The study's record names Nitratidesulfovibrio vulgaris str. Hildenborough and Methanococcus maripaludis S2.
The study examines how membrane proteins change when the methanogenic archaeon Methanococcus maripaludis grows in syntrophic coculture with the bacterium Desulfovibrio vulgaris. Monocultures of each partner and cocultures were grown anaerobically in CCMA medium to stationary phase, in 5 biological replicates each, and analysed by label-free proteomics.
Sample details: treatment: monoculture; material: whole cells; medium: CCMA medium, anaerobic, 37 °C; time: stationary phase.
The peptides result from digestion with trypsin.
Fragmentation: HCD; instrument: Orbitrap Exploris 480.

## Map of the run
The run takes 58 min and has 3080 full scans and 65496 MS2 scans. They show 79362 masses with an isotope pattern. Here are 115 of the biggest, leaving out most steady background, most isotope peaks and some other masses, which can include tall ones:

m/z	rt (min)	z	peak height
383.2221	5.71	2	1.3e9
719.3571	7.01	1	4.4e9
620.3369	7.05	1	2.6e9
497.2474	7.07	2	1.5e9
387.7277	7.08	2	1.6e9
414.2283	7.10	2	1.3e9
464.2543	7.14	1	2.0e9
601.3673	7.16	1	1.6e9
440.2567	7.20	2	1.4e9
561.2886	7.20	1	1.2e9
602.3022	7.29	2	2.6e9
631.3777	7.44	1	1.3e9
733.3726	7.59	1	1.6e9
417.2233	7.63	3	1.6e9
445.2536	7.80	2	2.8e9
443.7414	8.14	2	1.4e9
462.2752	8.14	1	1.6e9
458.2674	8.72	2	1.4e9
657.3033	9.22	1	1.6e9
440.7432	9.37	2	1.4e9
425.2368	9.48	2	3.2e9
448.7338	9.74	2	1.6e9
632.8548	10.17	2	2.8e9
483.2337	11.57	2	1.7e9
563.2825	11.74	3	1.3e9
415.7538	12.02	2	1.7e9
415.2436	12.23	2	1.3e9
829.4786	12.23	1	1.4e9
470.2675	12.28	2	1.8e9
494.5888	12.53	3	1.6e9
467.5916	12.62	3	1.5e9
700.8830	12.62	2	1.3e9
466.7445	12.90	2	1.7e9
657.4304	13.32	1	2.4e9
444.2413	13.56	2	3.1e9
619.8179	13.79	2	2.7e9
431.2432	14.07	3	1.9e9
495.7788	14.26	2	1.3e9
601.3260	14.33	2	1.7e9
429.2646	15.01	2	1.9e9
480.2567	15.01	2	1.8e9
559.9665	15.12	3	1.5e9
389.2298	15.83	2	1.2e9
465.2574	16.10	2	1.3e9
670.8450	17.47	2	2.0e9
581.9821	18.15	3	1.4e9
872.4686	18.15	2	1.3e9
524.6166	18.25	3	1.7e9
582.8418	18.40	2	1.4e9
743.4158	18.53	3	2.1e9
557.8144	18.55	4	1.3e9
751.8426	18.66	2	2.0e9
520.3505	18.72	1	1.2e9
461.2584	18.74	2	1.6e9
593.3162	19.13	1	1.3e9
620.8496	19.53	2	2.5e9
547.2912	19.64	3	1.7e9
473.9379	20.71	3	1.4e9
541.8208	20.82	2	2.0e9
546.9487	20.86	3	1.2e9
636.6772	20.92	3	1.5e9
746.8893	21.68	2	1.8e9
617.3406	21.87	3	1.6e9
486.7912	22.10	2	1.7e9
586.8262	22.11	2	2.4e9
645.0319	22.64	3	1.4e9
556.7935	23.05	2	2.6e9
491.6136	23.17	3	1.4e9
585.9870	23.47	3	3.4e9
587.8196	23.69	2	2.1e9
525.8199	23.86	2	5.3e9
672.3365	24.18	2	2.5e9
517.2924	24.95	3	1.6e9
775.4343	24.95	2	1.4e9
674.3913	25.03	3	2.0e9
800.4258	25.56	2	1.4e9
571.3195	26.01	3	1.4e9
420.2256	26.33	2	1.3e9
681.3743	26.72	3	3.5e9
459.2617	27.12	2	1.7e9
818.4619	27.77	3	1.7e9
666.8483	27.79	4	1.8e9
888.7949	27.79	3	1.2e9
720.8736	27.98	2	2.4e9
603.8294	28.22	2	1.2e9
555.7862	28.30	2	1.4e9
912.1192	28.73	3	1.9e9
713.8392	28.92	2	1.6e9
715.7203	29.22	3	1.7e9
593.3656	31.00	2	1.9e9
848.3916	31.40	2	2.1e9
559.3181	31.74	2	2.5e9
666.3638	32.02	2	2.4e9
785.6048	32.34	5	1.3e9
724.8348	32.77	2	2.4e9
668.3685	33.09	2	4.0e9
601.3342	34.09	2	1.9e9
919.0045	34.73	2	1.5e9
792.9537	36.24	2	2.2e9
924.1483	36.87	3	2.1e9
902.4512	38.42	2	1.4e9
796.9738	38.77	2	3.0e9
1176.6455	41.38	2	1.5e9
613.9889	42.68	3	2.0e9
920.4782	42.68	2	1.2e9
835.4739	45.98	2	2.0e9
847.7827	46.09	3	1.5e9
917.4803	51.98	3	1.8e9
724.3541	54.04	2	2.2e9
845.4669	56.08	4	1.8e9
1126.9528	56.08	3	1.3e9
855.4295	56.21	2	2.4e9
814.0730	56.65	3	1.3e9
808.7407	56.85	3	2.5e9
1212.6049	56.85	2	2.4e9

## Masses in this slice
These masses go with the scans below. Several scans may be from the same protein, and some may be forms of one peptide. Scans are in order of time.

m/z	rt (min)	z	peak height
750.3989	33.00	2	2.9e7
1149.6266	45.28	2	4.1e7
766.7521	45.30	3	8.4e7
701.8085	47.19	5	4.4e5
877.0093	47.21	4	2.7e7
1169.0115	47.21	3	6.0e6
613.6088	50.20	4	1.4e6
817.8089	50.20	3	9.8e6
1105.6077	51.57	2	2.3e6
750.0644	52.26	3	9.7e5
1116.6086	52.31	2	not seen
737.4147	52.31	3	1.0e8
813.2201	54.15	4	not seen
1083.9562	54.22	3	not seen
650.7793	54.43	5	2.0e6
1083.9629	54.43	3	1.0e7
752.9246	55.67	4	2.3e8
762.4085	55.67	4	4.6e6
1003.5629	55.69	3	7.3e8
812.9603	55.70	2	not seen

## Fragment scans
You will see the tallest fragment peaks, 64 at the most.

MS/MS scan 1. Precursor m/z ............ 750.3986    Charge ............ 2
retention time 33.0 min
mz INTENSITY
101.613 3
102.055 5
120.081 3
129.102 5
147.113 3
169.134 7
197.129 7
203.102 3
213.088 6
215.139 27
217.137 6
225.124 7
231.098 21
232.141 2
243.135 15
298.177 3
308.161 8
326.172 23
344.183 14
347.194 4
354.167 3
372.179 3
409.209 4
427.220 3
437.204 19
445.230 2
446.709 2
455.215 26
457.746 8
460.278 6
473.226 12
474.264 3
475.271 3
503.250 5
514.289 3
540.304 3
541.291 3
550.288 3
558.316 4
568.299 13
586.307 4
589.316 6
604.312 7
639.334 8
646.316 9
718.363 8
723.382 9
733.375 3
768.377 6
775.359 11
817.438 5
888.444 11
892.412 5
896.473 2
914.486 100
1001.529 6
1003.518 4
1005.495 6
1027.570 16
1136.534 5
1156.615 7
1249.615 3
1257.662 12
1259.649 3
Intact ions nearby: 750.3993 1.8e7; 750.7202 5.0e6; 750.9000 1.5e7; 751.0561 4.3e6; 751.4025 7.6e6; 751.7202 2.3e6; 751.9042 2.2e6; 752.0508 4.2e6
Fragment annotation:
y1	147.113
y3	347.194
y4	460.278
y5	589.316
y6	718.363
y7	817.438
y8	914.486
y8++	457.746
y9	1027.570
y9++	514.289
y10	1156.615
y11	1257.662
b2	243.135
b3	344.183
b4	473.226
b5	586.307
y1-H2O	129.102
y8-H2O	896.473
b2-H2O	225.124
b3-H2O	326.172
b4-H2O	455.215
b5-H2O	568.299
a1	102.055
a2	215.139
a4	445.230
a5	558.316
internal PV-CO	169.134
internal PV	197.129
internal TE-CO	203.102
internal TE-H2O	213.088
internal TE	231.098
internal EEL-H2O	354.167
internal EEL	372.179
internal PVEELA	639.334
ID: ELTELPVEELAEK - 99%
Probably mixed in: IMPGIHQNGGMIIIEGDIEGR (3+), giving y2 232.141, y6 646.316, y7 775.359, y8 888.444, y9 1001.529, b10 1005.495, b11 1136.534, b12 1249.615

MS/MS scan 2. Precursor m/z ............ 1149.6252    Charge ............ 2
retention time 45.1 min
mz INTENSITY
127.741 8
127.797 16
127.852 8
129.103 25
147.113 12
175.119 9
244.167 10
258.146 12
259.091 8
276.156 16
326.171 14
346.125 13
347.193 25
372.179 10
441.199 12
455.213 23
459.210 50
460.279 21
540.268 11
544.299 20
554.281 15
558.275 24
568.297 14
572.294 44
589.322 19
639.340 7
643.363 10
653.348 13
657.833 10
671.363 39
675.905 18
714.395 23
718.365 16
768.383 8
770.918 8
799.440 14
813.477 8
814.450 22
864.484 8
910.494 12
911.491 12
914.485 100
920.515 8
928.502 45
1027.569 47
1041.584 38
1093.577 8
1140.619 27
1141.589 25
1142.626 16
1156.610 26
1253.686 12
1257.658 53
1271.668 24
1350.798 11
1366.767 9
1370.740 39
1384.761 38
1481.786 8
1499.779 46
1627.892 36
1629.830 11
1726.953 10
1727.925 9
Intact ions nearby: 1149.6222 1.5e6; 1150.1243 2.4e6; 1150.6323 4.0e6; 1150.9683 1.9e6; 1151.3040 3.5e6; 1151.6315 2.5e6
Against scan 1, the neutral mass is about 798.45 Da heavier. Recurring here: that scan's y3, y4, y5, y6, y8, y9, y10 and y11. Shifted by that mass: that scan's b2 to 1041.584 (b9 here), b3 to 1142.626 (b10 here), b4 to 1271.668 (b11 here), b5 to 1384.761 (b12 here).
Fragment annotation:
y1	147.113
y2	276.156
y3	347.193
y4	460.279
y5	589.322
y6	718.365
y8	914.485
y9	1027.569
y10	1156.610
y11	1257.658
y12	1370.740
y13	1499.779
y14	1627.892
y14++	814.450
y15	1726.953
y16++	920.515
b4	459.210
b5	572.294
b6	671.363
b8	928.502
b9	1041.584
b10	1142.626
b11	1271.668
b12	1384.761
y1-H2O	129.103
y2-H2O	258.146
b4-H2O	441.199
b5-H2O	554.281
b6-H2O	653.348
b8-H2O	910.494
a5	544.299
precursor-H2O++	1140.619
internal EE	259.091
internal PVE	326.171
internal SEE	346.125
internal EEL	372.179
internal PVEE	455.213
internal PVEEL	568.297
internal PVEELA	639.340
b8-H2O isotope	911.491
ID: LSEELVKELTELPVEELAEK - 99%

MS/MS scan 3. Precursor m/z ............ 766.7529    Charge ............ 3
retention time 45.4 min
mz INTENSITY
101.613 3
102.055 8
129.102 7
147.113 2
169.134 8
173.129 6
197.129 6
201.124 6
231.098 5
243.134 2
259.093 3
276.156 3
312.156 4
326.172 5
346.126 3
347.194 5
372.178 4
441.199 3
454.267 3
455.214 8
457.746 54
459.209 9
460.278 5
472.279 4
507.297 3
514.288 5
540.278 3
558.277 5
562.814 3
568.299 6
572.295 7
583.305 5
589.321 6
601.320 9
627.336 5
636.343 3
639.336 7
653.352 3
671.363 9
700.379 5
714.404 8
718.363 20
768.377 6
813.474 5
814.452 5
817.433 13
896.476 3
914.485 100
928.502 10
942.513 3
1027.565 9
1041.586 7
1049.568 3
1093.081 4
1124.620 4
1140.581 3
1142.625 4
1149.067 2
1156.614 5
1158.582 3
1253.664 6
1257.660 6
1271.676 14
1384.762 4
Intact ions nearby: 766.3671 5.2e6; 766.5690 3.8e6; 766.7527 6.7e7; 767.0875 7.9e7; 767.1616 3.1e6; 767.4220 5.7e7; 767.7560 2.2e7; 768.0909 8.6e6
Same neutral mass as scan 2, in a different charge state and at about the same time. The peaks in common include scan 2's y4, y5, y6, y8, y9, y10, y11 and y14++.
Fragment annotation:
y1	147.113
y2	276.156
y3	347.194
y4	460.278
y5	589.321
y6	718.363
y7	817.433
y8	914.485
y8++	457.746
y9	1027.565
y9++	514.288
y10	1156.614
y11	1257.660
y14++	814.452
y18++	1049.568
y19++	1093.081
b2	201.124
b4	459.209
b5	572.295
b6	671.363
b8	928.502
b9	1041.586
b10	1142.625
b11	1271.676
b11++	636.343
b12	1384.762
y1-H2O	129.102
y8-H2O	896.476
b3-H2O	312.156
b4-H2O	441.199
b6-H2O	653.352
b10-H2O	1124.620
b10-H2O++	562.814
b11-H2O	1253.664
b11-H2O++	627.336
a2	173.129
internal PV-CO	169.134
internal PV	197.129
internal TE	231.098
internal EL	243.134
internal EE	259.093
internal PVE	326.172
internal SEE	346.126
internal EEL	372.178
internal PVEE	455.214
internal KELT	472.279
internal PVEEL	568.299
internal PVEELA	639.336
imm(E)	102.055
ID: LSEELVKELTELPVEELAEK - 99%

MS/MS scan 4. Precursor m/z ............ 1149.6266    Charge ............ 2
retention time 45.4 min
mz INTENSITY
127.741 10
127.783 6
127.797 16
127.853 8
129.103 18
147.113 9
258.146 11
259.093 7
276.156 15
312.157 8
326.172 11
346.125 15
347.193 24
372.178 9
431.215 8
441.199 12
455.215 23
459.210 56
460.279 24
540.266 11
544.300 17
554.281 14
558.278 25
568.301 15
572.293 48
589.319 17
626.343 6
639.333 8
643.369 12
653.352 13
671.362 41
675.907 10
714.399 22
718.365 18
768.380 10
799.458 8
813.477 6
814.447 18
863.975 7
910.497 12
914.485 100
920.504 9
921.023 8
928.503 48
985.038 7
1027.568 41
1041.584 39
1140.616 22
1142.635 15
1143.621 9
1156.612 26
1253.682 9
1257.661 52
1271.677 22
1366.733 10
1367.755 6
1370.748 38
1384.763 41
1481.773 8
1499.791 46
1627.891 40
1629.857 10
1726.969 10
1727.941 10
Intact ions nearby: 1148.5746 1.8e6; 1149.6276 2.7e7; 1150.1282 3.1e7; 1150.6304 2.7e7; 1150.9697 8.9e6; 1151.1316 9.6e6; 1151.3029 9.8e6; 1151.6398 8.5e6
Same neutral mass as scan 3, at another charge and at about the same time. Shared peaks include scan 3's y4, y5, y6, y8, y9, y10, y11 and y14++.
Fragment annotation:
y1	147.113
y2	276.156
y3	347.193
y4	460.279
y5	589.319
y6	718.365
y8	914.485
y9	1027.568
y10	1156.612
y11	1257.661
y12	1370.748
y13	1499.791
y14	1627.891
y14++	814.447
y15	1726.969
y15++	863.975
y17++	985.038
b4	459.210
b5	572.293
b6	671.362
b7	799.458
b8	928.503
b9	1041.584
b10	1142.635
b11	1271.677
b12	1384.763
y1-H2O	129.103
y2-H2O	258.146
y13-H2O	1481.773
b3-H2O	312.157
b4-H2O	441.199
b5-H2O	554.281
b6-H2O	653.352
b8-H2O	910.497
a4	431.215
a5	544.300
a6	643.369
precursor-H2O++	1140.616
internal EE	259.093
internal PVE	326.172
internal SEE	346.125
internal EEL	372.178
internal PVEE	455.215
internal PVEEL	568.301
internal PVEELA	639.333
ID: LSEELVKELTELPVEELAEK - 99%

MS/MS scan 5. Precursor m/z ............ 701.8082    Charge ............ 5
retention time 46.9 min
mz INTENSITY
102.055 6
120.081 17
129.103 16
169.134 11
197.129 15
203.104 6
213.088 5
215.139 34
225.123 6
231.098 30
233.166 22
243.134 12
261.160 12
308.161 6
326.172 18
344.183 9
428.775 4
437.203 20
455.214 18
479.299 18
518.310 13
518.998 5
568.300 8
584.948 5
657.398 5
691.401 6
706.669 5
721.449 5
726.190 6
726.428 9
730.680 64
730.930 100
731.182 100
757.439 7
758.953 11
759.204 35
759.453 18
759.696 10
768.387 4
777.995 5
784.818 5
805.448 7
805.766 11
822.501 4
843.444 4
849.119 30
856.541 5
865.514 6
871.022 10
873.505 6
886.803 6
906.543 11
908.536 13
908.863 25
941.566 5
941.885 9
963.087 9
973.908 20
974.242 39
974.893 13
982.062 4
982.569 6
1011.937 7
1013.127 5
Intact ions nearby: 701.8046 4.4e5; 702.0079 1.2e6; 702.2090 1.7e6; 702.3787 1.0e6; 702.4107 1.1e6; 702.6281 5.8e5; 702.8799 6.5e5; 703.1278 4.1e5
Fragment annotation:
y4	518.310
y7	856.541
y7++	428.775
y8++	479.299
y11++	657.398
y12++	721.449
y13++	777.995
y13+++	518.998
y15++	871.022
y16++	906.543
y17++	963.087
y21+++	784.818
y22+++	822.501
y23+++	865.514
y24+++	908.536
y25+++	941.566
y26+++	973.908
b2	243.134
b3	344.183
b2-H2O	225.123
b3-H2O	326.172
b4-H2O	455.214
b5-H2O	568.300
a1	102.055
a2	215.139
imm(F)	120.081
y24+++ isotope	908.863
y26+++ isotope	974.242
ID: ELTELPVEELAEKVIAGEIKIKDTPIKPVFR - 99%

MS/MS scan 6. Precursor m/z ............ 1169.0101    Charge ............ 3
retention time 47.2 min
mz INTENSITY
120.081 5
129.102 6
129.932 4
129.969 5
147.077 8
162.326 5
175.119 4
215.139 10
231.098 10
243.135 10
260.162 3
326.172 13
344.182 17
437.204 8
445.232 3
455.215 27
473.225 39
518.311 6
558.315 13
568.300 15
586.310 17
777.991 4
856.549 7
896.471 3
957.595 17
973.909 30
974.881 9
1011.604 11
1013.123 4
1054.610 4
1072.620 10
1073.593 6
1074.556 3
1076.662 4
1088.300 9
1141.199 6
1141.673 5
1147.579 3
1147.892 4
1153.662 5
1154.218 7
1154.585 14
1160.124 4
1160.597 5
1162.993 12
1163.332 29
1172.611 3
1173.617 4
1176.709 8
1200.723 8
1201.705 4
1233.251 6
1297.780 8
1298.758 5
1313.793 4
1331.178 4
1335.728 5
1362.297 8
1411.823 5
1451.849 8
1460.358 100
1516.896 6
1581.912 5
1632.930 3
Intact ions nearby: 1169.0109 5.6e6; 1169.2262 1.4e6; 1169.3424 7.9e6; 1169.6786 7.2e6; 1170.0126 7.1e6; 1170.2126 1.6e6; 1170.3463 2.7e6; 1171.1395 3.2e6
Same neutral mass as scan 5, in a different charge state and at about the same time. The peaks in common include that scan's b2, b3, y4, y7 and y13++.
Fragment annotation:
y1	175.119
y4	518.311
y7	856.549
y8	957.595
y9	1072.620
y10	1200.723
y11	1313.793
y13++	777.991
y19++	1076.662
y20++	1141.199
y21++	1176.709
y22++	1233.251
y23++	1297.780
y24++	1362.297
y25++	1411.823
y26++	1460.358
y27++	1516.896
y29+++	1088.300
b2	243.135
b3	344.182
b4	473.225
b5	586.310
y9-H2O	1054.610
y26-NH3++	1451.849
b3-H2O	326.172
b4-H2O	455.215
b5-H2O	568.300
a2	215.139
a4	445.232
a5	558.315
precursor-H2O+++	1162.993
precursor-NH3+++	1163.332
internal TE	231.098
imm(F)	120.081
ID: ELTELPVEELAEKVIAGEIKIKDTPIKPVFR - 99%

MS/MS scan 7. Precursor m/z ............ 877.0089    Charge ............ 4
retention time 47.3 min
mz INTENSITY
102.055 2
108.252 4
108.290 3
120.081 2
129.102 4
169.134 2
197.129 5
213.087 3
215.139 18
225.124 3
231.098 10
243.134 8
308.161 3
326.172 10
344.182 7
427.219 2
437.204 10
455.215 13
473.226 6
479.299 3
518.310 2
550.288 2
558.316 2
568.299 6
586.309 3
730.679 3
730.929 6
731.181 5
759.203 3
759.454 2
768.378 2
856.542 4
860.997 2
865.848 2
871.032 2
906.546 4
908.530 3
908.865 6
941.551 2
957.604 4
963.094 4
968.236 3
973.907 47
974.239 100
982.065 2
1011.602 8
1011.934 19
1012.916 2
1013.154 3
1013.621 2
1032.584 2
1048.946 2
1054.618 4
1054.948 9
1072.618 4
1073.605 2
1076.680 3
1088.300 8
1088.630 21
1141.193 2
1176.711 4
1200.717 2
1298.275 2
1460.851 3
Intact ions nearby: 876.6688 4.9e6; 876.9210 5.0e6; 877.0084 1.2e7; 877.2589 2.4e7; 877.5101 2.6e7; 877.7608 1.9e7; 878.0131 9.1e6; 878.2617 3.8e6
The same neutral mass as scan 5, at another charge and at about the same time. The peaks in common include scan 5's y7, y8++, y15++, y16++, y17++, y24+++, y25+++ and y26+++.
Fragment annotation:
y4	518.310
y7	856.542
y8	957.604
y8++	479.299
y9	1072.618
y10	1200.717
y15++	871.032
y16++	906.546
y17++	963.094
y19++	1076.680
y20++	1141.193
y21++	1176.711
y24+++	908.530
y25+++	941.551
y26+++	973.907
y27+++	1011.602
y28+++	1054.618
y29+++	1088.300
b2	243.134
b3	344.182
b4	473.226
b5	586.309
b19++	1032.584
b2-H2O	225.124
b3-H2O	326.172
b4-H2O	455.215
b5-H2O	568.299
a1	102.055
a2	215.139
a5	558.316
internal PV-CO	169.134
internal PV	197.129
internal TE-H2O	213.087
internal TE	231.098
internal DTPI	427.219
imm(F)	120.081
y24+++ isotope	908.865
y26+++ isotope	974.239
y27+++ isotope	1011.934
y28+++ isotope	1054.948
y29+++ isotope	1088.630
ID: ELTELPVEELAEKVIAGEIKIKDTPIKPVFR - 99%

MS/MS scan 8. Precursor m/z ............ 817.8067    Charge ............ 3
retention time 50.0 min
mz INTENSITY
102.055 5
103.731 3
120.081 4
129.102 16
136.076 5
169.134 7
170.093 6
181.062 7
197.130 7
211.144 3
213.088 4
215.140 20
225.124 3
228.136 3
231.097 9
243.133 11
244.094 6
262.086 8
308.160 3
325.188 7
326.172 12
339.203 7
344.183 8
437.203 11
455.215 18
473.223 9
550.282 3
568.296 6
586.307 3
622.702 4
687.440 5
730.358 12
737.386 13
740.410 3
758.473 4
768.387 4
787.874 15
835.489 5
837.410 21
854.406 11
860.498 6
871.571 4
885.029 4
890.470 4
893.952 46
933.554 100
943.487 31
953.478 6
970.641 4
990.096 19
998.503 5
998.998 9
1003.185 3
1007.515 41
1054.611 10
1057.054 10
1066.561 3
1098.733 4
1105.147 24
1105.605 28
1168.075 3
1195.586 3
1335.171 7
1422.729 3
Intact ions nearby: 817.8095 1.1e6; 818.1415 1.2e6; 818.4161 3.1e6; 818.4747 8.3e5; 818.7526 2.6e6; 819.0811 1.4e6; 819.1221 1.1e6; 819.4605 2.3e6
Compared with scan 1, the neutral mass is about 951.62 Da heavier. Recurring here: that scan's b2, b3, b4 and b5. Shifted by that mass, divided by the ion's charge: that scan's y1 to 1098.733 (y10 here), y8++ to 933.554 (y17++ here), y9++ to 990.096 (y18++ here).
Fragment annotation:
y6	687.440
y7	758.473
y8	871.571
y9	970.641
y10	1098.733
y15++	835.489
y16++	885.029
y17++	933.554
y18++	990.096
y19++	1054.611
y20++	1105.147
b2	243.133
b3	344.183
b4	473.223
b5	586.307
y1-H2O	129.102
b2-H2O	225.124
b3-H2O	326.172
b4-H2O	455.215
b5-H2O	568.296
a1	102.055
a2	215.140
internal PV-CO	169.134
internal PV	197.130
internal LP	211.144
internal TE-H2O	213.088
internal TE	231.097
ID: ELTELPVEELAEKVIAGEIKIK - 99%

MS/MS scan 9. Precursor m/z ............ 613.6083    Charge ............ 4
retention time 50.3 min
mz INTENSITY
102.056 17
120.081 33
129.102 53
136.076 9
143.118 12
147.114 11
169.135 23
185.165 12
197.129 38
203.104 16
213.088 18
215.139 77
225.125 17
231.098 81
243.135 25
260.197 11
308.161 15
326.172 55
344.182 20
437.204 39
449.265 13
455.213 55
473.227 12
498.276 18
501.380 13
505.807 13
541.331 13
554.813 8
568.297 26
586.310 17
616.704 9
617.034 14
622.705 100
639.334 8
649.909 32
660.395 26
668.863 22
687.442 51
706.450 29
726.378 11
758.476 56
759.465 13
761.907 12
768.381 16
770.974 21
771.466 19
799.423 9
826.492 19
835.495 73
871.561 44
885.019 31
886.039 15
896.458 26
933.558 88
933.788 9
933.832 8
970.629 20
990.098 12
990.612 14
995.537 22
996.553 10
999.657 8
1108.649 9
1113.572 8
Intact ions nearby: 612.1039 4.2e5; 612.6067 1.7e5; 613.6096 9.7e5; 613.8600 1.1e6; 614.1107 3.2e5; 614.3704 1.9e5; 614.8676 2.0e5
The same neutral mass as scan 8, at another charge and at about the same time. The peaks in common include scan 8's y6, y7, y8, y9, y15++, y16++, y17++ and y18++.
Fragment annotation:
y1	147.114
y2	260.197
y4	501.380
y6	687.442
y7	758.476
y8	871.561
y9	970.629
y12++	649.909
y13++	706.450
y14++	770.974
y15++	835.495
y16++	885.019
y17++	933.558
y17+++	622.705
y18++	990.098
y18+++	660.395
b2	243.135
b3	344.182
b4	473.227
b5	586.310
y1-H2O	129.102
y15-H2O++	826.492
b2-H2O	225.125
b3-H2O	326.172
b4-H2O	455.213
b5-H2O	568.297
a1	102.056
a2	215.139
internal PV-CO	169.135
internal PV	197.129
internal TE-CO	203.104
internal TE-H2O	213.088
internal TE	231.098
internal PVEELA	639.334
ID: ELTELPVEELAEKVIAGEIKIK - 99%

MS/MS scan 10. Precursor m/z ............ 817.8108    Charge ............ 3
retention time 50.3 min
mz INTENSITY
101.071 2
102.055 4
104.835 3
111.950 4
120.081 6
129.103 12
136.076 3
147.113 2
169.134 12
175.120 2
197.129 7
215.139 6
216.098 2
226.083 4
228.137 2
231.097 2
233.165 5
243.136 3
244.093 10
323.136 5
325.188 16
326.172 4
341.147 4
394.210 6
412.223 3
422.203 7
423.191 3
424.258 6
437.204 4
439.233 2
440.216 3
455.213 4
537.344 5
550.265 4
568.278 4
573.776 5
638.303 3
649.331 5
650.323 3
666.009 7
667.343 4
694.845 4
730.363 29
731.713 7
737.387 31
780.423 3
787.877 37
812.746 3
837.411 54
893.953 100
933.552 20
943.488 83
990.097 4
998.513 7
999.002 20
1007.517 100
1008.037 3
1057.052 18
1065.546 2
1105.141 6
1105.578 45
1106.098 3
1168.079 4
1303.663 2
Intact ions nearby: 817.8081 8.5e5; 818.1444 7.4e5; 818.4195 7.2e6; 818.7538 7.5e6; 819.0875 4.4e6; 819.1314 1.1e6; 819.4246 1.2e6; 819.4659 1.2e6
Same neutral mass as scan 9, in a different charge state and at about the same time. Shared peaks include scan 9's b2, y1, y17++ and y18++.
Fragment annotation:
y1	147.113
y17++	933.552
y18++	990.097
y20++	1105.141
b2	243.136
y1-H2O	129.103
b3-H2O	326.172
b4-H2O	455.213
a1	102.055
a2	215.139
ID: ELTELPVEELAEKVIAGEIKIK - 60%; other - 40%
Probably mixed in: ENPVQVLVDALENSGPREETTR (3+), giving y1 175.120, b2 244.093, b3 341.147, b4 440.216, b5 568.278, b6 667.343, b7 780.423

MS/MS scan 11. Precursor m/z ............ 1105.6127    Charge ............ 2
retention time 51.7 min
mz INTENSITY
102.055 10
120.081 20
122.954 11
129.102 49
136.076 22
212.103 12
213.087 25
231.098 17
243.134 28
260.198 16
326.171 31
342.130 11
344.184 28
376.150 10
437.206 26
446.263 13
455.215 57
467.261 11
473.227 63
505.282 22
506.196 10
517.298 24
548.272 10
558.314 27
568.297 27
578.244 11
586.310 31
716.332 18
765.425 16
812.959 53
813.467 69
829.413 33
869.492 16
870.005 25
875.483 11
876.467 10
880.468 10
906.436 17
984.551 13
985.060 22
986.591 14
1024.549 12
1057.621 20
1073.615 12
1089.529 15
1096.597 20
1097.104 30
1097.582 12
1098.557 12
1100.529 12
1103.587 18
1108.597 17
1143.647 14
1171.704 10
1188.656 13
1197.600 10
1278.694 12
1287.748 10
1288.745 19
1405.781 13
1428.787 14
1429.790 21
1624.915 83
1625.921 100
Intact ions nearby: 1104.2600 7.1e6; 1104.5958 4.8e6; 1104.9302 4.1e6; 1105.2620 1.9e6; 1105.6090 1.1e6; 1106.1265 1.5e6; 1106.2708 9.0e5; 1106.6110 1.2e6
Relative to scan 8, this peptide measures about 241.19 Da lighter. Recurring here: that scan's b2, b3, b4 and b5. Moved by the same mass, divided by the ion's charge: scan 8's y6 to 446.263 (y4 here), y7 to 517.298 (y5 here), y17++ to 812.959 (y15++ here), y18++ to 869.492 (y16++ here), y20++ to 984.551 (y18++ here).
Fragment annotation:
y2	260.198
y4	446.263
y5	517.298
y9	986.591
y10	1057.621
y13	1428.787
y15	1624.915
y15++	812.959
y16++	869.492
y18++	984.551
b2	243.134
b3	344.184
b4	473.227
b5	586.310
y1-H2O	129.102
b3-H2O	326.171
b4-H2O	455.215
b5-H2O	568.297
a1	102.055
a5	558.314
precursor-H2O++	1096.597
precursor-NH3++	1097.104
internal TE-H2O	213.087
internal TE	231.098
y15++ isotope	813.467
y18++ isotope	985.060
y13 isotope	1429.790
y15 isotope	1625.921
ID: ELTELPVEELAEKVIAGEIK - 99%

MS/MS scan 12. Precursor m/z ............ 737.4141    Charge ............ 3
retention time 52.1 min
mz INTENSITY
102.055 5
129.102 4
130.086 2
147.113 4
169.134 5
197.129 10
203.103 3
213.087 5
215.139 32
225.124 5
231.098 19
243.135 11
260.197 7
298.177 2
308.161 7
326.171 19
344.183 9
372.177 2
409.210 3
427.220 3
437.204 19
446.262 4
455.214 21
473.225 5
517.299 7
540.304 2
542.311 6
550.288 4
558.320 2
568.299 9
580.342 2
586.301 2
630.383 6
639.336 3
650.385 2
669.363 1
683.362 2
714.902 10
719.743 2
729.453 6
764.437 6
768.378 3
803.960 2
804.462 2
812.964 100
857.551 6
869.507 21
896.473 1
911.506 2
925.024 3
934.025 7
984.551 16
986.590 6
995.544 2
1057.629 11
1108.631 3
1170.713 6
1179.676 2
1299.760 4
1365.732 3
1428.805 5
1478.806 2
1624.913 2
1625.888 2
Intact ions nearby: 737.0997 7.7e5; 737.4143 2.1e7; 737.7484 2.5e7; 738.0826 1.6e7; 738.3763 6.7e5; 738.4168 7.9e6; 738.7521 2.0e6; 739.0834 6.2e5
The same neutral mass as scan 11, in a different charge state and at about the same time. The peaks in common include scan 11's y5, y9, y10, y13, y15, y15++, y16++ and y18++.
Fragment annotation:
y1	147.113
y2	260.197
y4	446.262
y5	517.299
y6	630.383
y7	729.453
y8	857.551
y9	986.590
y10	1057.629
y11	1170.713
y12	1299.760
y12++	650.385
y13	1428.805
y13++	714.902
y14++	764.437
y15	1624.913
y15++	812.964
y16++	869.507
y17++	934.025
y18++	984.551
b2	243.135
b3	344.183
b4	473.225
b6	683.362
b17++	911.506
y1-H2O	129.102
y1-NH3	130.086
y15-H2O++	803.960
y17-H2O++	925.024
b2-H2O	225.124
b3-H2O	326.171
b4-H2O	455.214
b5-H2O	568.299
a1	102.055
a2	215.139
internal PV-CO	169.134
internal PV	197.129
internal TE-CO	203.103
internal TE-H2O	213.087
internal TE	231.098
internal EEL	372.177
internal PVEELA	639.336
y15-H2O++ isotope	804.462
ID: ELTELPVEELAEKVIAGEIK - 99%

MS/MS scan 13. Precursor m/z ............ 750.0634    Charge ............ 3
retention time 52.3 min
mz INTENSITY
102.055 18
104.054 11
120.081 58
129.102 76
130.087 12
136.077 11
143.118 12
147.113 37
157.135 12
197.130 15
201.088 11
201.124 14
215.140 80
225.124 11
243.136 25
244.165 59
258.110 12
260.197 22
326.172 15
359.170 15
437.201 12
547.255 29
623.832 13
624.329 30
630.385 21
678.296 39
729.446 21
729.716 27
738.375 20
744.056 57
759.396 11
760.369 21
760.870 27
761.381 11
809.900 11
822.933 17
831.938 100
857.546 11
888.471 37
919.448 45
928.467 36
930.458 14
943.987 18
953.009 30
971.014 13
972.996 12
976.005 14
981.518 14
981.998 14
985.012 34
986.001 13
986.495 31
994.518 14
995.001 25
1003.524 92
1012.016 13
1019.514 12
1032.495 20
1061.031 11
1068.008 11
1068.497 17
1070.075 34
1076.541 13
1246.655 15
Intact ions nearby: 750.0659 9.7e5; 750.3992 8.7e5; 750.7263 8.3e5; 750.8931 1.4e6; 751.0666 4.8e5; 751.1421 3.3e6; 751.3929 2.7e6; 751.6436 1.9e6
Against scan 12, this peptide measures about 37.95 Da heavier. Shared peaks include scan 12's b2, y1, y2, y6, y7 and y8. Shifted by that mass, divided by the ion's charge: that scan's y15++ to 831.938, y16++ to 888.471, y17++ to 953.009, y18++ to 1003.524.
Fragment annotation:
y1	147.113
y2	260.197
y6	630.385
y7	729.446
y8	857.546
y15++	831.938
y16++	888.471
y17++	953.009
y18++	1003.524
b2	243.136
b13++	760.369
b14++	809.900
b17++	930.458
b18++	995.001
y1-H2O	129.102
y1-NH3	130.087
y15-H2O++	822.933
y17-H2O++	943.987
y18-H2O++	994.518
b2-H2O	225.124
b3-H2O	326.172
b18-H2O++	986.001
b18-NH3++	986.495
a1	102.055
a2	215.140
precursor-H2O+++	744.056
internal PV	197.130
internal AE	201.088
internal AGE	258.110
b13++ isotope	760.870
ID: ELTELPVEELAEKVIAGEIK with a calcium ion in place of two protons (+37.947 Da) (unlocalised) - 90%

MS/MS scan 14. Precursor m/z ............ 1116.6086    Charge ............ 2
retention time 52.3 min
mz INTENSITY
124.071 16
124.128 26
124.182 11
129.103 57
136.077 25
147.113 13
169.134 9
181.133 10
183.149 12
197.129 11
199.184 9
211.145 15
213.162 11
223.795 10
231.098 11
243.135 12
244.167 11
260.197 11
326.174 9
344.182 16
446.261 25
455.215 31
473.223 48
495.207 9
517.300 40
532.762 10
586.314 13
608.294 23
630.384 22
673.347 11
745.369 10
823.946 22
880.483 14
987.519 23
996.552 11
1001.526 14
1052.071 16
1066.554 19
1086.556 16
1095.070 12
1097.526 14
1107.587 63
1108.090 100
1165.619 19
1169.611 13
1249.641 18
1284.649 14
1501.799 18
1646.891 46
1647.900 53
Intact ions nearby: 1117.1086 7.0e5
Relative to scan 12, the neutral mass is about 21.98 Da heavier. Shared peaks include that scan's b2, b3, b4, y1, y2, y4, y5 and y6. Moved by the same mass, divided by the ion's charge: scan 12's y15 to 1646.891, y15++ to 823.946, y16++ to 880.483.
Fragment annotation:
y1	147.113
y2	260.197
y4	446.261
y5	517.300
y6	630.384
y15	1646.891
y15++	823.946
y16++	880.483
y19++	1052.071
b2	243.135
b3	344.182
b4	473.223
b5	586.314
y1-H2O	129.103
b3-H2O	326.174
b4-H2O	455.215
precursor-H2O++	1107.587
precursor-NH3++	1108.090
internal PV-CO	169.134
internal LP-CO	183.149
internal PV	197.129
internal LP	211.145
internal VI	213.162
internal TE	231.098
y15 isotope	1647.900
ID: ELTELPVEELAEKVIAGEIK with a sodium ion in place of a proton (+21.982 Da) (unlocalised) - 90%

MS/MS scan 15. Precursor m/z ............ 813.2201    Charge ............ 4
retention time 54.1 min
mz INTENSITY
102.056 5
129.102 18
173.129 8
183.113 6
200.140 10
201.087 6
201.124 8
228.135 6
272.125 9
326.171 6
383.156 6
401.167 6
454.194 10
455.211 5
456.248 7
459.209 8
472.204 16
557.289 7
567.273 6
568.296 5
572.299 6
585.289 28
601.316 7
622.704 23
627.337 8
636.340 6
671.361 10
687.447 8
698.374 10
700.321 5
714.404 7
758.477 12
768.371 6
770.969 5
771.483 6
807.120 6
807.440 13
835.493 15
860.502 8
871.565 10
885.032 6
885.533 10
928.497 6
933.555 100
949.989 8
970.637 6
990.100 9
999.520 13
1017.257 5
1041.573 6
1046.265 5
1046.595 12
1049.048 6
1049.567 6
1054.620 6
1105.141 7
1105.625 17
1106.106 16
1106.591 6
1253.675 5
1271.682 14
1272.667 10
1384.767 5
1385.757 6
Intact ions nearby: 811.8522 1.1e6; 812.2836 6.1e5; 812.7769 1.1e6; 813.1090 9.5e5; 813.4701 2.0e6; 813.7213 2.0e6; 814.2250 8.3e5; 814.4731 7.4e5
Against scan 9, the neutral mass is about 798.45 Da heavier. The peaks in common include that scan's y8, y9, y14++, y15++, y16++, y17++, y17+++ and y18++. Moved by the same mass: scan 9's b2 to 1041.573 (b9 here), b4 to 1271.682 (b11 here), b5 to 1384.767 (b12 here).
Fragment annotation:
y6	687.447
y7	758.477
y8	871.565
y9	970.637
y14++	770.969
y15++	835.493
y16++	885.032
y17++	933.555
y17+++	622.704
y18++	990.100
y19++	1054.620
y20++	1105.141
y23+++	860.502
y27+++	1017.257
y28+++	1046.265
b2	201.124
b4	459.209
b5	572.299
b6	671.361
b8	928.497
b9	1041.573
b11	1271.682
b11++	636.340
b12	1384.767
y1-H2O	129.102
b2-H2O	183.113
b8-NH3++	456.248
b11-H2O	1253.675
b11-H2O++	627.337
a2	173.129
internal AE	201.087
internal PVE	326.171
internal PVEEL	568.296
imm(E)	102.056
y16++ isotope	885.533
y28+++ isotope	1046.595
ID: LSEELVKELTELPVEELAEKVIAGEIKIK - 99%

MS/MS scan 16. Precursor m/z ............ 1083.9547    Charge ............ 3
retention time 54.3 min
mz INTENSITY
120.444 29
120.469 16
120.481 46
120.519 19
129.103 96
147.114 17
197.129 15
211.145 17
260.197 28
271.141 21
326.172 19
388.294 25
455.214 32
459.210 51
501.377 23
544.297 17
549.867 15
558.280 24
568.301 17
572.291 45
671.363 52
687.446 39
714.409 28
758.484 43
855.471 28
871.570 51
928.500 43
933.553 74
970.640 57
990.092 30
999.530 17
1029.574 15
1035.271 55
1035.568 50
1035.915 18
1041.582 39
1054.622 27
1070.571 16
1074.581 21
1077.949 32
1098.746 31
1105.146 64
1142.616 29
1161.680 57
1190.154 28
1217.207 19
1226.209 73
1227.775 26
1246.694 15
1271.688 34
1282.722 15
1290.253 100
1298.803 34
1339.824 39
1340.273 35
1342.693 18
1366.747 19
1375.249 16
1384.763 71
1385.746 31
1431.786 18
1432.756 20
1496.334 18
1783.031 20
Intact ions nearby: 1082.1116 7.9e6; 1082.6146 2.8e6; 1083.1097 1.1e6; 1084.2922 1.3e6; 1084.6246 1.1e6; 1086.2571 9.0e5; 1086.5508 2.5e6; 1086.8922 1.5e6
The same neutral mass as scan 15, in a different charge state and at about the same time. Shared peaks include scan 15's y6, y7, y8, y9, y17++, y18++, y19++ and y20++.
Fragment annotation:
y1	147.114
y2	260.197
y3	388.294
y4	501.377
y6	687.446
y7	758.484
y8	871.570
y9	970.640
y10	1098.746
y10++	549.867
y11	1227.775
y12	1298.803
y17++	933.553
y18++	990.092
y19++	1054.622
y20++	1105.146
y21++	1161.680
y22++	1226.209
y23++	1290.253
b4	459.210
b5	572.291
b6	671.363
b8	928.500
b9	1041.582
b10	1142.616
b11	1271.688
b12	1384.763
b15++	855.471
b21++	1190.154
b22++	1246.694
b25++	1375.249
b26++	1431.786
y1-H2O	129.103
y22-H2O++	1217.207
b12-H2O	1366.747
a5	544.297
precursor-H2O+++	1077.949
internal PV	197.129
internal LP	211.145
internal PVE	326.172
internal PVEE	455.214
internal PVEEL	568.301
ID: LSEELVKELTELPVEELAEKVIAGEIKIK - 99%

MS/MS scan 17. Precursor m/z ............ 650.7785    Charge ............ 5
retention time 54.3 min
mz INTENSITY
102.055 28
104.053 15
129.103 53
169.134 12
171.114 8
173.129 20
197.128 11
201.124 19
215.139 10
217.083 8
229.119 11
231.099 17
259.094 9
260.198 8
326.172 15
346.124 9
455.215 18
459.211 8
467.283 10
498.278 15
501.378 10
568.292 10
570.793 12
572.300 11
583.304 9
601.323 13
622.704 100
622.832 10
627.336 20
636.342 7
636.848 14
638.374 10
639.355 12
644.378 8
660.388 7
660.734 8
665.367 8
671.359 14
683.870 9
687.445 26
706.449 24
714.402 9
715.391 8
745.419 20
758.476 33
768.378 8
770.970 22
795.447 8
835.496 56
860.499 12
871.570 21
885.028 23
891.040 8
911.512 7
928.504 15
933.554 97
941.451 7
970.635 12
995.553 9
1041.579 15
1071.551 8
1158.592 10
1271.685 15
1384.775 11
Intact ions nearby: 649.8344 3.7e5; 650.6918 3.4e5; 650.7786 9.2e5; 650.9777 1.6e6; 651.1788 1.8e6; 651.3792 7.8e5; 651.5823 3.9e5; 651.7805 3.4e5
The same neutral mass as scan 15, at another charge and at about the same time. The peaks in common include that scan's y8, y9, y14++, y15++, y16++, y17++, y17+++ and y23+++.
Fragment annotation:
y2	260.198
y4	501.378
y6	687.445
y7	758.476
y8	871.570
y9	970.635
y13++	706.449
y14++	770.970
y15++	835.496
y16++	885.028
y17++	933.554
y17+++	622.704
y18+++	660.388
y23+++	860.499
b2	201.124
b4	459.211
b5	572.300
b6	671.359
b8	928.504
b9	1041.579
b11	1271.685
b11++	636.342
b12	1384.775
y1-H2O	129.103
b11-H2O++	627.336
b12-H2O++	683.870
a2	173.129
internal PV-CO	169.134
internal PV	197.128
internal LT	215.139
internal SE	217.083
internal VE	229.119
internal TE	231.099
internal EE	259.094
internal PVE	326.172
internal SEE	346.124
internal PVEE	455.215
imm(E)	102.055
ID: LSEELVKELTELPVEELAEKVIAGEIKIK - 99%

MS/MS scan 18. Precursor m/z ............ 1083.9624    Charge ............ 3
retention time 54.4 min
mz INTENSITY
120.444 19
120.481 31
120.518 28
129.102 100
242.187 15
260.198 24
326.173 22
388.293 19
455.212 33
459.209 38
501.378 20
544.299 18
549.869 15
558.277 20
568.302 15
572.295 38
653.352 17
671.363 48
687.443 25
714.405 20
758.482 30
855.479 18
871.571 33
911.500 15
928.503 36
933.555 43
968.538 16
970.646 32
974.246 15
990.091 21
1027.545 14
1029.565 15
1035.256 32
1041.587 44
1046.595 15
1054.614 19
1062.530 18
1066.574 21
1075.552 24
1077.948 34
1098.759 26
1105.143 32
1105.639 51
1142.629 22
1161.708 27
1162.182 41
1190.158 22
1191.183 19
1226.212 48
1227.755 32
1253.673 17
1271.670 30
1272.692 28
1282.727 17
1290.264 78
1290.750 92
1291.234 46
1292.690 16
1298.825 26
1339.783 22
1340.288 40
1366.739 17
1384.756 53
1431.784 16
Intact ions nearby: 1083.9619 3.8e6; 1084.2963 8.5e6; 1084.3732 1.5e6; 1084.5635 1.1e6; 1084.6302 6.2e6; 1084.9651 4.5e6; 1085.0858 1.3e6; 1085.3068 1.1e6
The same neutral mass as scan 17, in a different charge state and at about the same time. The peaks in common include that scan's b12, y2, y4, y6, y7, y8, y9 and y17++.
Fragment annotation:
y2	260.198
y3	388.293
y4	501.378
y6	687.443
y7	758.482
y8	871.571
y9	970.646
y10++	549.869
y11	1227.755
y12	1298.825
y17++	933.555
y18++	990.091
y19++	1054.614
y20++	1105.143
y22++	1226.212
y23++	1290.264
y24++	1339.783
b4	459.209
b5	572.295
b6	671.363
b8	928.503
b9	1041.587
b10	1142.629
b11	1271.670
b12	1384.756
b15++	855.479
b21++	1190.158
b26++	1431.784
y1-H2O	129.102
y2-H2O	242.187
b6-H2O	653.352
b11-H2O	1253.673
b12-H2O	1366.739
a5	544.299
precursor-H2O+++	1077.948
internal PVE	326.173
internal PVEE	455.212
internal PVEEL	568.302
y20++ isotope	1105.639
y24++ isotope	1340.288
ID: LSEELVKELTELPVEELAEKVIAGEIKIK - 99%

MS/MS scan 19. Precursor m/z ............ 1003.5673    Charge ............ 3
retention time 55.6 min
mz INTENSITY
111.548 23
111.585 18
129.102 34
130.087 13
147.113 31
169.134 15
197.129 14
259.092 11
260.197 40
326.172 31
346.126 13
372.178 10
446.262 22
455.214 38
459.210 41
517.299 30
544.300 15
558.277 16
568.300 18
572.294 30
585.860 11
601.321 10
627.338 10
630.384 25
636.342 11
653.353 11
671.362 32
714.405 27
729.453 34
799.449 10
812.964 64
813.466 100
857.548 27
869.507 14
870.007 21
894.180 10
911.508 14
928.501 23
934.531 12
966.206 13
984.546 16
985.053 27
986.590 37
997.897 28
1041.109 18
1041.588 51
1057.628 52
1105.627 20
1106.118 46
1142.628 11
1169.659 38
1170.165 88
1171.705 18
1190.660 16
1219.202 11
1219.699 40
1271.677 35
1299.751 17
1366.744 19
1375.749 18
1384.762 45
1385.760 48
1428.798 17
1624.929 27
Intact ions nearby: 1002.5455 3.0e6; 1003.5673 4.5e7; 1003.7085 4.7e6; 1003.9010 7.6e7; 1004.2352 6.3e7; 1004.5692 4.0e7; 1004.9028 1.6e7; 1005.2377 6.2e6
Compared with scan 16, the neutral mass is about 241.16 Da lighter. Shared peaks include scan 16's b6, b8, b9, b10, b11, b12, y1 and y2. Moved by the same mass, divided by the ion's charge: that scan's y11 to 986.590 (y9 here), y12 to 1057.628 (y10 here), y17++ to 812.964 (y15++ here), y18++ to 869.507 (y16++ here), y20++ to 984.546 (y18++ here).
Fragment annotation:
y1	147.113
y2	260.197
y4	446.262
y5	517.299
y6	630.384
y7	729.453
y8	857.548
y9	986.590
y10	1057.628
y11++	585.860
y12	1299.751
y13	1428.798
y15	1624.929
y15++	812.964
y16++	869.507
y18++	984.546
y21++	1169.659
y22++	1219.202
b4	459.210
b5	572.294
b6	671.362
b8	928.501
b9	1041.588
b10	1142.628
b11	1271.677
b11++	636.342
b12	1384.762
y1-H2O	129.102
y1-NH3	130.087
b6-H2O	653.353
b11-H2O++	627.338
b12-H2O	1366.744
a5	544.300
internal PV-CO	169.134
internal PV	197.129
internal EE	259.092
internal PVE	326.172
internal SEE	346.126
internal EEL	372.178
internal PVEE	455.214
internal PVEEL	568.300
y15++ isotope	813.466
y16++ isotope	870.007
y18++ isotope	985.053
y21++ isotope	1170.165
b12 isotope	1385.760
ID: LSEELVKELTELPVEELAEKVIAGEIK - 99%

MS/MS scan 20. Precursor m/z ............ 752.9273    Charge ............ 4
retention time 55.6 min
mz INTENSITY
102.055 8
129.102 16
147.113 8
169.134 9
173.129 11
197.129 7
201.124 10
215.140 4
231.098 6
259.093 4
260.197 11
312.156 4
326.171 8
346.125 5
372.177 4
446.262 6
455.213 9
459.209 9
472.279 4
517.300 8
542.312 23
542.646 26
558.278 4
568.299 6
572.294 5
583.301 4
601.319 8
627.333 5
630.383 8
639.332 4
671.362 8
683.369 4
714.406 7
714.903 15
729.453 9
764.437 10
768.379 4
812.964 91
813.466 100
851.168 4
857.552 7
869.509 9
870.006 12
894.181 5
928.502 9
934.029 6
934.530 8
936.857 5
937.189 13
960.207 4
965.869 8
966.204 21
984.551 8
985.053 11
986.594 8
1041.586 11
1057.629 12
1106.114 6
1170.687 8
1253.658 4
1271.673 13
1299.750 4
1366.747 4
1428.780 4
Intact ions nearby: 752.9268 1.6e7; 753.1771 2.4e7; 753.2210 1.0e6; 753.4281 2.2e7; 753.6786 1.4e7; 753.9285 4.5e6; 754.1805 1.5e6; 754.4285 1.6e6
Same neutral mass as scan 19, in a different charge state and at about the same time. Shared peaks include scan 19's y7, y8, y9, y10, y12, y15++, y16++ and y18++.
Fragment annotation:
y1	147.113
y2	260.197
y4	446.262
y5	517.300
y6	630.383
y7	729.453
y8	857.552
y9	986.594
y10	1057.629
y12	1299.750
y13++	714.903
y14++	764.437
y15++	812.964
y15+++	542.312
y16++	869.509
y17++	934.029
y18++	984.551
y25+++	936.857
y26+++	965.869
b2	201.124
b4	459.209
b5	572.294
b6	671.362
b8	928.502
b9	1041.586
b11	1271.673
y1-H2O	129.102
b3-H2O	312.156
b11-H2O	1253.658
b11-H2O++	627.333
b12-H2O	1366.747
a2	173.129
internal PV-CO	169.134
internal PV	197.129
internal LT	215.140
internal TE	231.098
internal EE	259.093
internal PVE	326.171
internal SEE	346.125
internal EEL	372.177
internal PVEE	455.213
internal KELT	472.279
internal PVEEL	568.299
internal PVEELA	639.332
imm(E)	102.055
y15+++ isotope	542.646
y15++ isotope	813.466
y16++ isotope	870.006
y17++ isotope	934.530
y25+++ isotope	937.189
y26+++ isotope	966.204
y18++ isotope	985.053
ID: LSEELVKELTELPVEELAEKVIAGEIK - 99%

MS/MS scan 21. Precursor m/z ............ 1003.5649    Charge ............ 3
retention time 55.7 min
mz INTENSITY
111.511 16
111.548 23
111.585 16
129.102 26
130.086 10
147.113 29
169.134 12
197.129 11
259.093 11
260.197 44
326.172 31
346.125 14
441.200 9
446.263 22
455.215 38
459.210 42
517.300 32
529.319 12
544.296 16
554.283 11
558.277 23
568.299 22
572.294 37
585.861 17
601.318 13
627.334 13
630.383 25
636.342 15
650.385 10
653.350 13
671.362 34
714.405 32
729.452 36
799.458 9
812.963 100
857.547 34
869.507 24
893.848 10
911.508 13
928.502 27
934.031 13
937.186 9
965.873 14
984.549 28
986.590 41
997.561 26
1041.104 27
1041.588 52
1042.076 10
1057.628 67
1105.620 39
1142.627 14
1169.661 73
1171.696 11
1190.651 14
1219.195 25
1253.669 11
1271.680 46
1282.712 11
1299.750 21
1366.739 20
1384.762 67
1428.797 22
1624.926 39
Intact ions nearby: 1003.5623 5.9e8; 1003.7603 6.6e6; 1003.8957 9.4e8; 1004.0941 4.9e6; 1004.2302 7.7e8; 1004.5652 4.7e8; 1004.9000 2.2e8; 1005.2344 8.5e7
Same precursor as scan 19 and at about the same time. Recurring here: that scan's y12, y13, y15, y15++, y16++, y18++, y21++ and y22++.
Fragment annotation:
y1	147.113
y2	260.197
y4	446.263
y5	517.300
y6	630.383
y7	729.452
y8	857.547
y9	986.590
y10	1057.628
y10++	529.319
y11++	585.861
y12	1299.750
y12++	650.385
y13	1428.797
y15	1624.926
y15++	812.963
y16++	869.507
y17++	934.031
y18++	984.549
y19++	1041.104
y20++	1105.620
y21++	1169.661
y22++	1219.195
y24+++	893.848
y26+++	965.873
b4	459.210
b5	572.294
b6	671.362
b7	799.458
b8	928.502
b9	1041.588
b10	1142.627
b11	1271.680
b11++	636.342
b12	1384.762
y1-H2O	129.102
y1-NH3	130.086
b4-H2O	441.200
b5-H2O	554.283
b6-H2O	653.350
b11-H2O	1253.669
b11-H2O++	627.334
b12-H2O	1366.739
a5	544.296
precursor-H2O+++	997.561
internal PV-CO	169.134
internal PV	197.129
internal EE	259.093
internal PVE	326.172
internal SEE	346.125
internal PVEE	455.215
internal PVEEL	568.299
ID: LSEELVKELTELPVEELAEKVIAGEIK - 99%

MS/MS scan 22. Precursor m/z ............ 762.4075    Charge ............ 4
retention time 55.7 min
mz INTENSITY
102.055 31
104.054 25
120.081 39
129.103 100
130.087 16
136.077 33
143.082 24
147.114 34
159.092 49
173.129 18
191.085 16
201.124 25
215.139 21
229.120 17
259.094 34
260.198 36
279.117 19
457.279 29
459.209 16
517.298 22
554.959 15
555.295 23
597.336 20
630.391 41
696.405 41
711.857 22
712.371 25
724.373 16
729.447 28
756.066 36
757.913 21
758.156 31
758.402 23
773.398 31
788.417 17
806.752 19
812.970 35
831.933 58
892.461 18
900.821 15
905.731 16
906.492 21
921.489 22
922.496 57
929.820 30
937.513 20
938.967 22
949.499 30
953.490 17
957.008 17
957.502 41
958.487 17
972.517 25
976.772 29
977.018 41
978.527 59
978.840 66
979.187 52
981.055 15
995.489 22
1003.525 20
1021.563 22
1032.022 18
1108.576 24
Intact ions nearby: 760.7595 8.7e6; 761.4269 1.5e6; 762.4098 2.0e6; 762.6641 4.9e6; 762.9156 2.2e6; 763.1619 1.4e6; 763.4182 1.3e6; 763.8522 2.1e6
Against scan 20, the neutral mass is about 37.92 Da heavier. Shared peaks include that scan's b2, b4, y1, y2, y5, y6 and y7. Shifted by that mass, divided by the ion's charge: scan 20's y15++ to 831.933, y15+++ to 554.959, y18++ to 1003.525, y25+++ to 949.499, y26+++ to 978.527.
Fragment annotation:
y1	147.114
y2	260.198
y5	517.298
y6	630.391
y7	729.447
y15++	831.933
y15+++	554.959
y18++	1003.525
y24+++	906.492
y25+++	949.499
y26+++	978.527
b2	201.124
b4	459.209
b16++	938.967
b17++	995.489
b20+++	773.398
b25+++	929.820
y1-H2O	129.103
y1-NH3	130.087
a2	173.129
precursor-H2O++++	757.913
precursor-NH3++++	758.156
imm(E)	102.055
y15+++ isotope	555.295
precursor-NH3++++ isotope	758.402
ID: LSEELVKELTELPVEELAEKVIAGEIK with a calcium ion in place of two protons (+37.947 Da) (unlocalised) - 90%

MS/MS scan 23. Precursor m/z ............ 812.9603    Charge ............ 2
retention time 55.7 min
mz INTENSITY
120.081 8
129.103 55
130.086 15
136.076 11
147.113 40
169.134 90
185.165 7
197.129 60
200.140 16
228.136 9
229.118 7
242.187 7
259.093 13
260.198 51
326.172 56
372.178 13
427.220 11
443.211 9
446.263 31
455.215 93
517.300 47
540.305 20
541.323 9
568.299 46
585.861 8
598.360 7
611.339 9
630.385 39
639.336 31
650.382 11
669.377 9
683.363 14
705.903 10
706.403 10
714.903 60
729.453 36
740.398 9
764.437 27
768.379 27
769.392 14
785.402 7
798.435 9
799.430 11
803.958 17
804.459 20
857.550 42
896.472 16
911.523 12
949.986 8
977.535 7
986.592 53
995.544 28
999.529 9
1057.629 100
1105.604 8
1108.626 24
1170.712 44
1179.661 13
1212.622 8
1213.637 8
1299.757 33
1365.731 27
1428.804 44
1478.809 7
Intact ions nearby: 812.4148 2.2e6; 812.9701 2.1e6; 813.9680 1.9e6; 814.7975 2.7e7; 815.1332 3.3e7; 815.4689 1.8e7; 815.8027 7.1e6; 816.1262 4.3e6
Relative to scan 11, this peptide measures about 585.30 Da lighter. Shared peaks include that scan's y2, y4, y5, y9, y10 and y13.
Fragment annotation:
y1	147.113
y2	260.198
y4	446.263
y5	517.300
y6	630.385
y7	729.453
y8	857.550
y9	986.592
y10	1057.629
y11	1170.712
y11++	585.861
y12	1299.757
y12++	650.382
y13	1428.804
y13++	714.903
y14++	764.437
b2	197.129
b3	326.172
b4	455.215
b5	568.299
b6	639.336
b7	768.379
b8	896.472
b9	995.544
b10	1108.626
b11	1179.661
b13	1365.731
b13++	683.363
b14	1478.809
y1-H2O	129.103
y1-NH3	130.086
y2-H2O	242.187
y13-H2O++	705.903
b9-H2O	977.535
a2	169.134
a4	427.220
a5	540.305
a6	611.339
precursor-H2O++	803.958
internal VE	229.118
internal EE	259.093
internal EEL	372.178
y13-H2O++ isotope	706.403
precursor-H2O++ isotope	804.459
ID: PVEELAEKVIAGEIK - 99%

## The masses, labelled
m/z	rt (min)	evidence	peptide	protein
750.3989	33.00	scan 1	ELTELPVEELAEK	rpl30
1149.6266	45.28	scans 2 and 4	LSEELVKELTELPVEELAEK	rpl30
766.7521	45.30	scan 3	LSEELVKELTELPVEELAEK	rpl30
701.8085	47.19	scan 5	ELTELPVEELAEKVIAGEIKIKDTPIKPVFR	rpl30
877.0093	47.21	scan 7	ELTELPVEELAEKVIAGEIKIKDTPIKPVFR	rpl30
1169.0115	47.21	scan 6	ELTELPVEELAEKVIAGEIKIKDTPIKPVFR	rpl30
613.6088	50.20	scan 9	ELTELPVEELAEKVIAGEIKIK	rpl30
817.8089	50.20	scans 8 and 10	ELTELPVEELAEKVIAGEIKIK	rpl30
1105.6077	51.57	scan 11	ELTELPVEELAEKVIAGEIK	rpl30
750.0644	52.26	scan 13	ELTELPVEELAEKVIAGEIK + a calcium ion in place of two protons (+37.947 Da) (site open)	rpl30
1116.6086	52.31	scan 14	ELTELPVEELAEKVIAGEIK with a sodium ion in place of a proton (+21.982 Da) (unlocalised)	rpl30
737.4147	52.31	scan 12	ELTELPVEELAEKVIAGEIK	rpl30
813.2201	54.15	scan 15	LSEELVKELTELPVEELAEKVIAGEIKIK	rpl30
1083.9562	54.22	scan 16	LSEELVKELTELPVEELAEKVIAGEIKIK	rpl30
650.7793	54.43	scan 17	LSEELVKELTELPVEELAEKVIAGEIKIK	rpl30
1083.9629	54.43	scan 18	LSEELVKELTELPVEELAEKVIAGEIKIK	rpl30
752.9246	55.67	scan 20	LSEELVKELTELPVEELAEKVIAGEIK	rpl30
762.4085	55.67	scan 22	LSEELVKELTELPVEELAEKVIAGEIK + a calcium ion in place of two protons (+37.947 Da) (site open)	rpl30
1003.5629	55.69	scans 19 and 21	LSEELVKELTELPVEELAEKVIAGEIK	rpl30
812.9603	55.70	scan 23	PVEELAEKVIAGEIK	rpl30

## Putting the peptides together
- Scans 1, 2, 3, 4, 5, 6, 7, 8, 9, 11, 12, 13, 14, 15, 16, 17, 18, 19, 20, 21, 22 and 23: 8 peptides of Large ribosomal subunit protein uL30 (rpl30, Q6LXD2). These scans cover residues 79-116 of its 154 residues. Scan 10 may belong here too.